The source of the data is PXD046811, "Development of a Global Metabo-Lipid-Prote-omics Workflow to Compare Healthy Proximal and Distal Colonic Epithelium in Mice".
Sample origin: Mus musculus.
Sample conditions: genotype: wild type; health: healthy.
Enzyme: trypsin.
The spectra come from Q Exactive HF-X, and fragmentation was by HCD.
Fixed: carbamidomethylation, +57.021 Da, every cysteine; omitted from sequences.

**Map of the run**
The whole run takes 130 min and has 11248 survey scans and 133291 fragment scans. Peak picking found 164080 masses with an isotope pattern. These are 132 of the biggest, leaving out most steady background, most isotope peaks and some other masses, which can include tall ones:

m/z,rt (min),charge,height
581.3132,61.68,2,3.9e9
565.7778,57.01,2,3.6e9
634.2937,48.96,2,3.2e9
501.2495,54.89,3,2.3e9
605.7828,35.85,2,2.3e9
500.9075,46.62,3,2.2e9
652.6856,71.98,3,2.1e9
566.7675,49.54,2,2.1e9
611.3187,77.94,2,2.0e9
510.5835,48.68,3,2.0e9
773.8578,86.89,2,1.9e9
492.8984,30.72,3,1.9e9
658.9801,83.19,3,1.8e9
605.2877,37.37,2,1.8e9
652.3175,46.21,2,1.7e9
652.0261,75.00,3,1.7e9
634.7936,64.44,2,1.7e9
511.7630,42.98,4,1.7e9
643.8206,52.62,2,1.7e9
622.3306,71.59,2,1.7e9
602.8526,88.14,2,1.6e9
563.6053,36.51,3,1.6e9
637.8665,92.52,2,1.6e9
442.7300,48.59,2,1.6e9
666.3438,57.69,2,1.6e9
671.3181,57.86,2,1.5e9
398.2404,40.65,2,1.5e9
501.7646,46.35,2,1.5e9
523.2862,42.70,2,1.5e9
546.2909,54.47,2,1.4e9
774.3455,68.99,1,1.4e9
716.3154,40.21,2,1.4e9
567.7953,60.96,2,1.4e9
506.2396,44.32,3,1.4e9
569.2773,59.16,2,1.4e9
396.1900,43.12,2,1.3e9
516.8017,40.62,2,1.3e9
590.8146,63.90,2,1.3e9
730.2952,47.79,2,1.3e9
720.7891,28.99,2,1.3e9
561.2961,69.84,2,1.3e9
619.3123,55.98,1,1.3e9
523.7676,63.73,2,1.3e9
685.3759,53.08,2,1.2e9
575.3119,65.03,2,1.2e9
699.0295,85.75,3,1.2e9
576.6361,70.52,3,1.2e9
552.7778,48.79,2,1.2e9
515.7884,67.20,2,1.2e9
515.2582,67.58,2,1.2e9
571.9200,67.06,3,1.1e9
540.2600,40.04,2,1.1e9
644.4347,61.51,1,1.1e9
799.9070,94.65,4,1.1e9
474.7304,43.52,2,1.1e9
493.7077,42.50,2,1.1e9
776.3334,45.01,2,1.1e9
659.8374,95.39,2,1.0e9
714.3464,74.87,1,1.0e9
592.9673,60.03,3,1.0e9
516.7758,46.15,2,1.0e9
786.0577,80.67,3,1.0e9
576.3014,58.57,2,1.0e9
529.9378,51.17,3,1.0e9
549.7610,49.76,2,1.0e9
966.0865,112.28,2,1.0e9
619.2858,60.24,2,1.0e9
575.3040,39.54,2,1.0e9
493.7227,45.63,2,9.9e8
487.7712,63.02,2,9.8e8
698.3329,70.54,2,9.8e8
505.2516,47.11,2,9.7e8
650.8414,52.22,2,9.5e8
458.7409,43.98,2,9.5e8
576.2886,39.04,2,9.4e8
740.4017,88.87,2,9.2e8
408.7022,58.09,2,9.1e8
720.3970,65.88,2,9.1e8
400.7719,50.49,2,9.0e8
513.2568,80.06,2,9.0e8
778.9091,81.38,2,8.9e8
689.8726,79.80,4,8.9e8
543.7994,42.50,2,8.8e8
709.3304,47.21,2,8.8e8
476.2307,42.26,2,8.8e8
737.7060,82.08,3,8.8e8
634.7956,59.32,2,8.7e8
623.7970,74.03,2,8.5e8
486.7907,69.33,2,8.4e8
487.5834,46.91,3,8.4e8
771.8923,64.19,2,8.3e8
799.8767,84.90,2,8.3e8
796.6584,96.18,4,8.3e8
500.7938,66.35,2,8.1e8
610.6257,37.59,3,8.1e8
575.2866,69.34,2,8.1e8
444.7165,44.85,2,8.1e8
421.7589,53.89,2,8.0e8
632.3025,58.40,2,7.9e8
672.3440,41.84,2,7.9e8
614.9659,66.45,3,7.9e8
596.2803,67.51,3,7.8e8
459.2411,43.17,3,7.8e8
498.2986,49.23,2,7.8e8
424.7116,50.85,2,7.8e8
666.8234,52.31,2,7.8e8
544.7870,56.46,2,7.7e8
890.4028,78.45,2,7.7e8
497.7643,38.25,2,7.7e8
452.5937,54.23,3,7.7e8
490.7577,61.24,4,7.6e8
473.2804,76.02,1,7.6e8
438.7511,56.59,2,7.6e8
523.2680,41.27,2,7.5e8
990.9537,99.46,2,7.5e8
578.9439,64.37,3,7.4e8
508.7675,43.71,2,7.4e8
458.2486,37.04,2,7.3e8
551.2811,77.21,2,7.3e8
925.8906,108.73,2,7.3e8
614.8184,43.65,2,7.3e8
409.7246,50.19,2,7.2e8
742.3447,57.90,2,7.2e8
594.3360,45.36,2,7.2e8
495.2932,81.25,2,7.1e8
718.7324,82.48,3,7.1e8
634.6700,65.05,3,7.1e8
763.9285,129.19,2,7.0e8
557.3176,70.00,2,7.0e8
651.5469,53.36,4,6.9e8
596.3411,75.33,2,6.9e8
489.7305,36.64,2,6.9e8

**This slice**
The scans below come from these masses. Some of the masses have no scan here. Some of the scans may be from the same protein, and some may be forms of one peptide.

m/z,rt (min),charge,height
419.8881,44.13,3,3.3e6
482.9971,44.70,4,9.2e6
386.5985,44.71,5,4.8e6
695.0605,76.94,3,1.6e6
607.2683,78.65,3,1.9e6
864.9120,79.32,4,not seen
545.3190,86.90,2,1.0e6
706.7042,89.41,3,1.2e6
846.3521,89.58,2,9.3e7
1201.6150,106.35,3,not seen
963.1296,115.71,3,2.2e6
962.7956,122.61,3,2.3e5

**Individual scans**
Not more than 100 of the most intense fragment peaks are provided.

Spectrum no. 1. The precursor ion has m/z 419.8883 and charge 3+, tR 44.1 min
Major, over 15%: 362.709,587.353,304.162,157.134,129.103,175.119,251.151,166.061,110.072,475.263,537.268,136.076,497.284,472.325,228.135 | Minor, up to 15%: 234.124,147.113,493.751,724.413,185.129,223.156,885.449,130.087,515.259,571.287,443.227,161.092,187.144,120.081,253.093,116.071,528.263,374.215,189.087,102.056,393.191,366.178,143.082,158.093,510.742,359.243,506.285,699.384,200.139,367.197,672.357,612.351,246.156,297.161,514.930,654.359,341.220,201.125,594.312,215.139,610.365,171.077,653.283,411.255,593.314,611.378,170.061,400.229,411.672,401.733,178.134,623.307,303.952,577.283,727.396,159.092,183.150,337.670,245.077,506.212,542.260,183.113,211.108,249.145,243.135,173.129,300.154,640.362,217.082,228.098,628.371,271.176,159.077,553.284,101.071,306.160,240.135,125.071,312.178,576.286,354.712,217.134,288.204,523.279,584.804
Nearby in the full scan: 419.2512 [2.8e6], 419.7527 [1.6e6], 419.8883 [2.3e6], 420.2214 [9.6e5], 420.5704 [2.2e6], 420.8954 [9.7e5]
Candidates: {"ALSTGEKGFGYK": 0.99}
From: Peptidyl-prolyl cis-trans isomerase A (Ppia, P17742)
Peak identities:
y1: 147.113
y3: 367.197
y5: 571.287
y6: 699.384
y8: 885.449
y8(2+): 443.227
y9(2+): 493.751
y10(2+): 537.268
b2: 185.129
y1-18: 129.103
y1-17: 130.087
y10-18(2+): 528.263
y11-18(2+): 584.804
a2: 157.134
immonium E: 102.056
immonium F: 120.081
immonium Y: 136.076

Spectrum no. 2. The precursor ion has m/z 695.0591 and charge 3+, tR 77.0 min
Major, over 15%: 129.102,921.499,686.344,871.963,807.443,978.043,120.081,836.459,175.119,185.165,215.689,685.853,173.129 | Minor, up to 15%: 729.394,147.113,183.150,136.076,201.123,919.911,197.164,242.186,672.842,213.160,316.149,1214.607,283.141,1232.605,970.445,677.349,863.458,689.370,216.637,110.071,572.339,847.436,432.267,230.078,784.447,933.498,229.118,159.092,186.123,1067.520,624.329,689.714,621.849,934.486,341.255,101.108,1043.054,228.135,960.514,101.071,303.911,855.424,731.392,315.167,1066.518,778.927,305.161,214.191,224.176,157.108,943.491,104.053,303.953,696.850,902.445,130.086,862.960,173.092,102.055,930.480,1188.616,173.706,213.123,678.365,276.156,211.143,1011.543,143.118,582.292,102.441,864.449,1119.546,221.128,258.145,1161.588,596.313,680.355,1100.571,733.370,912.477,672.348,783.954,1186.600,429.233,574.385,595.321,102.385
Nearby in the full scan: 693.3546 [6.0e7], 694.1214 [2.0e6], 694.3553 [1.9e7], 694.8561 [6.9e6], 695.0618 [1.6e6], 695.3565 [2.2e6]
Candidates: {"KIVEGVSQPIWLVSDTRR": 0.99}
From: Phosphomevalonate kinase (Pmvk, Q9D1G2)
Peak identities:
y1: 175.119
y3: 432.267
y3(2+): 216.637
y10(2+): 621.849
y12(2+): 729.394
y13(2+): 778.927
y14(2+): 807.443
y15(2+): 871.963
y16(2+): 921.499
y17(2+): 978.043
b2: 242.186
b3: 341.255
y1-18: 157.108
y15-18(2+): 862.960
y15-17(2+): 863.458
b2-18: 224.176
a1: 101.108
a2: 214.191
internal VSQ: 315.167
immonium Q: 101.071
immonium E: 102.055
immonium W: 159.092

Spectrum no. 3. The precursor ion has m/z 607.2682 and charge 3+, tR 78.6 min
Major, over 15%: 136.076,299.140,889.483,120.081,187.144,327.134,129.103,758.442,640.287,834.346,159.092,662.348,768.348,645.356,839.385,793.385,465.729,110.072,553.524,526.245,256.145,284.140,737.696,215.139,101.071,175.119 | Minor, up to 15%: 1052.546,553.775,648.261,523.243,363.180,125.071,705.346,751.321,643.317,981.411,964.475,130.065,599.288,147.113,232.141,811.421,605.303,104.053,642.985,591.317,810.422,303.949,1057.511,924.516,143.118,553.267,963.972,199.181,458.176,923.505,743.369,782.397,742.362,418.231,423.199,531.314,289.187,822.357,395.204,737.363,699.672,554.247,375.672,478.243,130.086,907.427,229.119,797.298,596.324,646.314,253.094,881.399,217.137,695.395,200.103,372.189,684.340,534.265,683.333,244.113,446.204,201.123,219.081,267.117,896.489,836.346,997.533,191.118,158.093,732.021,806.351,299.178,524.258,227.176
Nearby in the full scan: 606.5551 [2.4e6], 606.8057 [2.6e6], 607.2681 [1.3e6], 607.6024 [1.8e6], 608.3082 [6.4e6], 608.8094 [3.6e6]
Candidates: {"KAMDSDWFAQNYMGR": 0.99}
From: Trifunctional enzyme subunit beta, mitochondrial (Hadhb, Q99JY0)
Peak identities:
y1: 175.119
y2: 232.141
y3: 363.180
y4: 526.245
y5: 640.287
y6: 768.348
y7: 839.385
b4: 446.204
b6: 648.261
b7: 834.346
b8: 981.411
y1-17: 158.093
y6-17: 751.321
y7-17: 822.357
a7: 806.351
immonium Q: 101.071
immonium M: 104.053
immonium F: 120.081
immonium Y: 136.076
immonium W: 159.092

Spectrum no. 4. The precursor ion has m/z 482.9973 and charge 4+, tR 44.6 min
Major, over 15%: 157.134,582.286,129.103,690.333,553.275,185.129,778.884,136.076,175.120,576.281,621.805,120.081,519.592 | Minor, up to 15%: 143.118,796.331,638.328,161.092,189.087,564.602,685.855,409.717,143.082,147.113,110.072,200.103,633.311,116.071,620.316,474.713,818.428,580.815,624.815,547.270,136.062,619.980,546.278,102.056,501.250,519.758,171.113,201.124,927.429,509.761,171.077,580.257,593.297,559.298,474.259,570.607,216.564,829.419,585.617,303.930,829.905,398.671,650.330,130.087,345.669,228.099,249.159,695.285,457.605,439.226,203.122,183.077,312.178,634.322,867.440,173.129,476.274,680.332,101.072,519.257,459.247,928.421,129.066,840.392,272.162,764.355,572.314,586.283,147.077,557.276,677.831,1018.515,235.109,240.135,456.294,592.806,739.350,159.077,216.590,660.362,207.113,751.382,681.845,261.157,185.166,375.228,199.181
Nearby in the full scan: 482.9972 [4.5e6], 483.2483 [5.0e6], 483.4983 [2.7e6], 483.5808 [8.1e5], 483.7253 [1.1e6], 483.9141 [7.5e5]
Relative to scan 1, this peptide measures about 671.32 Da heavier. Recurring here: that scan's b2. Moved by the same mass, divided by the ion's charge: scan 1's y1 to 818.428 (y7 here), y8(2+) to 778.884 (y14(2+) here).
Candidates: {"ALSTGEKGFGYKGSSFHR": 0.99}
From: Peptidyl-prolyl cis-trans isomerase A (Ppia, P17742)
Peak identities:
y1: 175.120
y2: 312.178
y3: 459.247
y4: 546.278
y5: 633.311
y6: 690.333
y6(2+): 345.669
y7: 818.428
y7(2+): 409.717
y9(2+): 519.758
y10(2+): 593.297
y11(2+): 621.805
y12(2+): 685.855
y14(2+): 778.884
y14(3+): 519.592
y15(3+): 553.275
y16(3+): 582.286
y17(3+): 619.980
b2: 185.129
b3: 272.162
b17(3+): 585.617
b11-18(2+): 547.270
a2: 157.134
internal TG: 159.077
internal ST-28: 161.092
internal ST-18: 171.077
internal LS-28: 173.129
internal ST: 189.087
internal LS: 201.124
internal SF-28: 207.113
internal SF: 235.109
immonium E: 102.056
immonium H: 110.072
immonium F: 120.081
immonium Y: 136.076
y17(3+) iso1: 620.316

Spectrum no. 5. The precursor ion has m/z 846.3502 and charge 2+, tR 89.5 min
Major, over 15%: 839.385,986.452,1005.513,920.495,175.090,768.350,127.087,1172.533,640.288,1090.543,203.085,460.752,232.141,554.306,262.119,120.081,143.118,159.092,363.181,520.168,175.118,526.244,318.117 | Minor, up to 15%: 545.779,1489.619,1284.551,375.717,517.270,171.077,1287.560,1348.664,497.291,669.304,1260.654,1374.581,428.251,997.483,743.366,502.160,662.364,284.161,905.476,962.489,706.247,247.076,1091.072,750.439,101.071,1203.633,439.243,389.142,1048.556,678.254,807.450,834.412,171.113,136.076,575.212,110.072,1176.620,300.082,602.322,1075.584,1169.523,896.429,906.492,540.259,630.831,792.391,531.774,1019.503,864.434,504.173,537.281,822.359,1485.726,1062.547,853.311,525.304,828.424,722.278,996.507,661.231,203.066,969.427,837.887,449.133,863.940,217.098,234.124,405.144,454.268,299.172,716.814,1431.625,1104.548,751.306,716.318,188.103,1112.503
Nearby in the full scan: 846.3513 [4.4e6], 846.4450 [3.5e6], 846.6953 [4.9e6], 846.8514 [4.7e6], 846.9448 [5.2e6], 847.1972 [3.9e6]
Against scan 3, this peptide measures about 128.10 Da lighter. The peaks in common include scan 3's y1, y2, y3, y4, y5, y6 and y7. Shifted by that mass: scan 3's b6 to 520.168 (b5 here), b7 to 706.247 (b6 here), b8 to 853.311 (b7 here).
Candidates: {"AMDSDWFAQNYMGR": 0.99}
From: Trifunctional enzyme subunit beta, mitochondrial (Hadhb, Q99JY0)
Peak identities:
y1: 175.118
y2: 232.141
y3: 363.181
y4: 526.244
y5: 640.288
y6: 768.350
y7: 839.385
y8: 986.452
y9: 1172.533
y10: 1287.560
y11: 1374.581
y12: 1489.619
b2: 203.085
b4: 405.144
b5: 520.168
b6: 706.247
b7: 853.311
y7-17: 822.359
y8-17: 969.427
b5-18: 502.160
a2: 175.090
a6: 678.254
internal DS: 203.066
internal MD: 247.076
internal MDSD: 449.133
internal DSDW: 504.173
immonium Q: 101.071
immonium F: 120.081
immonium Y: 136.076
immonium W: 159.092

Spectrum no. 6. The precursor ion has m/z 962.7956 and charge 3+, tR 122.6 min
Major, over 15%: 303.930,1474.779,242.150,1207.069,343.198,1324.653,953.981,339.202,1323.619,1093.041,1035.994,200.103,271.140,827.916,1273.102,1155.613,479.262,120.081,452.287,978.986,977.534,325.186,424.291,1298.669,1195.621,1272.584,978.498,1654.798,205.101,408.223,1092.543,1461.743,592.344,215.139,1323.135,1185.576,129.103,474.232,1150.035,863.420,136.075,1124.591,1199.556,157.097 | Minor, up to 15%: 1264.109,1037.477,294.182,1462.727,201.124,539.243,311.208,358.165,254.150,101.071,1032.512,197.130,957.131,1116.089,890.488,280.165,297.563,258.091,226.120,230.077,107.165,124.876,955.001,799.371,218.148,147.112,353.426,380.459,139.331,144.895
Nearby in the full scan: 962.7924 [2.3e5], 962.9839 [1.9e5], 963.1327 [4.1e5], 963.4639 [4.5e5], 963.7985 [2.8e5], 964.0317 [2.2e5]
Candidates: {"AGLTMNDIDAFEFHEAFSGQILANFK": 0.99}
From: Trifunctional enzyme subunit beta, mitochondrial (Hadhb, Q99JY0)
Peak identities:
y1: 147.112
y2: 294.182
y3: 408.223
y4: 479.262
y5: 592.344
y9: 977.534
y10: 1124.591
y13: 1461.743
y17(2+): 978.498
y18(2+): 1035.994
y19(2+): 1092.543
y20(2+): 1150.035
y21(2+): 1207.069
y22(2+): 1272.584
y23(2+): 1323.135
b3: 242.150
b4: 343.198
b5: 474.232
y1-18: 129.103
b4-18: 325.186
b8-17: 799.371
a2: 101.071
precursor-17(3+): 957.131
immonium F: 120.081
y19(2+) iso1: 1093.041

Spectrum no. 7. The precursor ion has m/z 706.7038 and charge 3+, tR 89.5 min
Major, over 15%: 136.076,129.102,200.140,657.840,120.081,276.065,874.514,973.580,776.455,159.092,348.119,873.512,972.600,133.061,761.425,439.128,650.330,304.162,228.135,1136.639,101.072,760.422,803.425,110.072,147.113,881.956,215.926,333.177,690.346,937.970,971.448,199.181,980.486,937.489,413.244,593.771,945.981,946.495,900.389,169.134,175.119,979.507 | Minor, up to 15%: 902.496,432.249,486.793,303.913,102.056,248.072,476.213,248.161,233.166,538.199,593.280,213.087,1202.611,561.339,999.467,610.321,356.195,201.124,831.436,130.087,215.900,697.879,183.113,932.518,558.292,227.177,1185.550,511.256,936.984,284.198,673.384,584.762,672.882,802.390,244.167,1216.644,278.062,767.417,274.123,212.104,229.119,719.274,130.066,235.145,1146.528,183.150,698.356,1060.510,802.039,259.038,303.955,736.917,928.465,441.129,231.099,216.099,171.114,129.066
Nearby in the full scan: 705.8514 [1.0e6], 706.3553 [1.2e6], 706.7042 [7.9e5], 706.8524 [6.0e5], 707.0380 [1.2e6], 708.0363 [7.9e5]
Candidates: {"NLQTWMKDEPVSTNLLTK": 0.99}
From: Aldehyde dehydrogenase family 3 member B2 (Aldh3b2, E9Q3E1) (or a close relative)
Peak identities:
y1: 147.113
y2: 248.161
y7: 776.455
y9(2+): 486.793
y11: 1216.644
y12(2+): 672.882
y14(2+): 831.436
y15(2+): 881.956
y16(2+): 945.981
b2: 228.135
b3: 356.195
b9: 1146.528
y1-18: 129.102
y1-17: 130.087
y16-18(2+): 936.984
b8-18: 999.467
a2: 200.140
immonium Q: 101.072
immonium E: 102.056
immonium W: 159.092
y12(2+) iso1: 673.384
y16-18(2+) iso1: 937.489
Apparently also in the isolation window: DCYVLSQLVGEK (2+), giving b2 276.065, y3 333.177, y4 432.249, b3 439.128, b4 538.199, y7 760.422, y8 873.512

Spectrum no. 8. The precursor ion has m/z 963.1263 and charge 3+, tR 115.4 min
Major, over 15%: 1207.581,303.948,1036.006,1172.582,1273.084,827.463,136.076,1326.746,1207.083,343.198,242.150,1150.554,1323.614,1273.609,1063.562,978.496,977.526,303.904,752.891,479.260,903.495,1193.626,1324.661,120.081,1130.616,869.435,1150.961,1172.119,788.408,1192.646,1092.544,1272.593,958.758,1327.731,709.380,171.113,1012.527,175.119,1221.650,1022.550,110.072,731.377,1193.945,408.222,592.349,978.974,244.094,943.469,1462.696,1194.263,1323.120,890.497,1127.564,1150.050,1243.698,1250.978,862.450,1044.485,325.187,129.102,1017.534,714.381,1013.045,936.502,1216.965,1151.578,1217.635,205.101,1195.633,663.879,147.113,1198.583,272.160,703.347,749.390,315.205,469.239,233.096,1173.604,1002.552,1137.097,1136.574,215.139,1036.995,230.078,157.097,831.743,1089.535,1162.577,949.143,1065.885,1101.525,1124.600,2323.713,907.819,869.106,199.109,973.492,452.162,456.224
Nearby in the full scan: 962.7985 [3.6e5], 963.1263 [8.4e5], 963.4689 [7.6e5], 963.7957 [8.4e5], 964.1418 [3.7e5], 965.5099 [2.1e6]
Relative to scan 6, this peptide measures about 0.99 Da heavier. The peaks in common include that scan's y4, y5, y9, y10, y17(2+), y18(2+), y19(2+) and y20(2+). Shifted by that mass, divided by the ion's charge: that scan's y21(2+) to 1207.581, y22(2+) to 1273.084, y23(2+) to 1323.614.
Candidates: {"AGLTMN[Deamidated]DIDAFEFHEAFSGQILANFK": 0.85, "AGLTMNDIDAFEFHEAFSGQILANFK at M+1": 0.10}
From: Trifunctional enzyme subunit beta, mitochondrial (Hadhb, Q99JY0)
Peak identities for the leading candidate:
y1: 147.113
y3: 408.222
y4: 479.260
y5: 592.349
y8: 890.497
y9: 977.526
y10: 1124.600
y11: 1195.633
y13(2+): 731.377
y15(2+): 869.435
y17(2+): 978.496
y18(2+): 1036.006
y19(2+): 1092.544
y20(2+): 1150.050
y21(2+): 1207.581
y22(2+): 1273.084
y23(2+): 1323.614
b3: 242.150
b4: 343.198
y1-18: 129.102
y21-18(2+): 1198.583
b4-18: 325.187
b5-18: 456.224
a4: 315.205
internal GLT: 272.160
immonium H: 110.072
immonium F: 120.081
y20(2+) iso1: 1150.554

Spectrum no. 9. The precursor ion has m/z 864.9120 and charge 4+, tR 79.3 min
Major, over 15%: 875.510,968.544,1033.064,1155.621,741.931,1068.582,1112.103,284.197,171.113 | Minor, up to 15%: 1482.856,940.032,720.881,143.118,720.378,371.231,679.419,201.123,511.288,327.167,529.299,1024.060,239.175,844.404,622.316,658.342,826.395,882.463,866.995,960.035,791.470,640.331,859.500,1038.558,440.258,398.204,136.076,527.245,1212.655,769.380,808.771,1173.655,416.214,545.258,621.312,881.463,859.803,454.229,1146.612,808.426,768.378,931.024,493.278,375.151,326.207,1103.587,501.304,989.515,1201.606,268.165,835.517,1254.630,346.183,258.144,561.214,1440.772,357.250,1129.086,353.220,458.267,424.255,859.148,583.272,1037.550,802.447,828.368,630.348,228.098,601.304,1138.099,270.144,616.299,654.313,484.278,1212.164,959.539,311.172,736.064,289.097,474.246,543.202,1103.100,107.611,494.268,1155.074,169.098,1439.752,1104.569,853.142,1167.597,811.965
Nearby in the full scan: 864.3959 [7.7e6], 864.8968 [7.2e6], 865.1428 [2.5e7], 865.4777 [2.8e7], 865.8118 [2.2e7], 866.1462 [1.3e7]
Candidates: unassigned
Seems to contain ions of: GLLSSAEGEPAVPVLSNHRPPQPLK (3+), giving b2 171.113, b3 284.197, y3 357.250, b4 371.231, b6 529.299, b7 658.342, y6 679.419, y7 835.517, b9 844.404, y10 1173.655, y13 1482.856

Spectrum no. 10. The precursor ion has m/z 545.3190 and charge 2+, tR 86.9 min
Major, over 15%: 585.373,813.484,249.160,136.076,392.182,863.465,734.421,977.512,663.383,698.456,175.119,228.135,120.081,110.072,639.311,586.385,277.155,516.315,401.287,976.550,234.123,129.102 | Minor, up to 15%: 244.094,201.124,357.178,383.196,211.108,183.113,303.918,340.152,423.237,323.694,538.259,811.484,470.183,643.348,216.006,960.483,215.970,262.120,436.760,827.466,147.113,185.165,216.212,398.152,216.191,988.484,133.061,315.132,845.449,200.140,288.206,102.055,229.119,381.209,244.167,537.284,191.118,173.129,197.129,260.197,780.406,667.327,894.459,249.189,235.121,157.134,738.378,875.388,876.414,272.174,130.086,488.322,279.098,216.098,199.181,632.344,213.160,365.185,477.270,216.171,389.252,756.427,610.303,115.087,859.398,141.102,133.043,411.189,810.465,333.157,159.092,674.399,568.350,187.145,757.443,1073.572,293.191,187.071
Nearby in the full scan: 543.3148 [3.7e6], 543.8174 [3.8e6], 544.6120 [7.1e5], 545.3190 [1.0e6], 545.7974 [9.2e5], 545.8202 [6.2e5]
Candidates: {"LYDLPVTLR": 0.99}
From: Gasdermin-C4 (Gsdmc4, Q3TR54)
Peak identities:
y1: 175.119
y2: 288.206
y3: 389.252
y4: 488.322
y5: 585.373
y5(2+): 293.191
y6: 698.456
y7: 813.484
y8: 976.550
b2: 277.155
b3: 392.182
y5-17: 568.350
a2: 249.160
immonium Y: 136.076
Apparently also in the isolation window: INEAFDLLR (2+), giving b2 228.135, b3 357.178, y3 401.287, y4 516.315, y5 663.383, y6 734.421, y7 863.465, y8 977.512

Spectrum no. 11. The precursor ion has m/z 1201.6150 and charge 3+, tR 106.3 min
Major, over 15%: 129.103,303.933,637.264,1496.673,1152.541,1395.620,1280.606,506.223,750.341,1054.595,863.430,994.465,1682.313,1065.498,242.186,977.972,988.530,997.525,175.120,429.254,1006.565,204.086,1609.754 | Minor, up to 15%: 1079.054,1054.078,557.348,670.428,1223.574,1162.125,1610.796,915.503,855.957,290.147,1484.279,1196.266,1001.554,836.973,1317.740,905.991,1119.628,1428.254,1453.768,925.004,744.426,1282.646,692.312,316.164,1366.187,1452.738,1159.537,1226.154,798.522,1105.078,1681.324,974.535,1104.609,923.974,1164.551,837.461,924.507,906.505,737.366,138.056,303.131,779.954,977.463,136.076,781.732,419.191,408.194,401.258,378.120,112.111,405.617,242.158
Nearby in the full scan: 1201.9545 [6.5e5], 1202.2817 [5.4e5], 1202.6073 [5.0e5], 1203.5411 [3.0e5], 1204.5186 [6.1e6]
Candidates: {"LKPAFIKPYGTVTAANSSFLTDGASAMLIMSEDR": 0.99}
From: Trifunctional enzyme subunit beta, mitochondrial (Hadhb, Q99JY0)
Peak identities:
y1: 175.120
y2: 290.147
y3: 419.191
y4: 506.223
y5: 637.264
y6: 750.341
y7: 863.430
y8: 994.465
y9: 1065.498
y10: 1152.541
y11: 1223.574
y12: 1280.606
y13: 1395.620
y14: 1496.673
y15: 1609.754
y32(2+): 1681.324
b2: 242.186
b5: 557.348
b6: 670.428
b7: 798.522
b14(2+): 744.426
b15(2+): 779.954
b16(2+): 836.973
b19(2+): 997.525
b20(2+): 1054.078
b21(2+): 1104.609
b22(2+): 1162.125
b24(2+): 1226.154
b18-17(2+): 915.503
b19-18(2+): 988.530
internal PAF: 316.164
internal AMLI: 429.254
immonium Y: 136.076

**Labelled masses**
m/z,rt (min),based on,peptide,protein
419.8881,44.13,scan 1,ALSTGEKGFGYK,Ppia
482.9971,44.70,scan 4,ALSTGEKGFGYKGSSFHR,Ppia
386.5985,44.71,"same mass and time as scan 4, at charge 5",ALSTGEKGFGYKGSSFHR,Ppia
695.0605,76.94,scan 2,KIVEGVSQPIWLVSDTRR,Pmvk
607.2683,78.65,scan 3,KAMDSDWFAQNYMGR,Hadhb
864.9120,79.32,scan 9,no label,-
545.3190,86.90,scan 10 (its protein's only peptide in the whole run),LYDLPVTLR,Gsdmc4 (rests on one peptide)
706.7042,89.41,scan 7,NLQTWMKDEPVSTNLLTK,Aldh3b2 (or a close relative)
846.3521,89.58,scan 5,AMDSDWFAQNYMGR,Hadhb
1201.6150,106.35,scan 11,LKPAFIKPYGTVTAANSSFLTDGASAMLIMSEDR,Hadhb
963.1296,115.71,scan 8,AGLTMN[Deamidated]DIDAFEFHEAFSGQILANFK,Hadhb
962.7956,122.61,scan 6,AGLTMNDIDAFEFHEAFSGQILANFK,Hadhb

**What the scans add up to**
- Scans 1 and 4: 2 peptides of Peptidyl-prolyl cis-trans isomerase A (Ppia, P17742). These scans cover residues 38-55 of its 164 residues.
- Scans 3, 5, 6, 8 and 11: 4 peptides of Trifunctional enzyme subunit beta, mitochondrial (Hadhb, Q99JY0). These scans cover residues 293-326 and 367-406 of its 475 residues.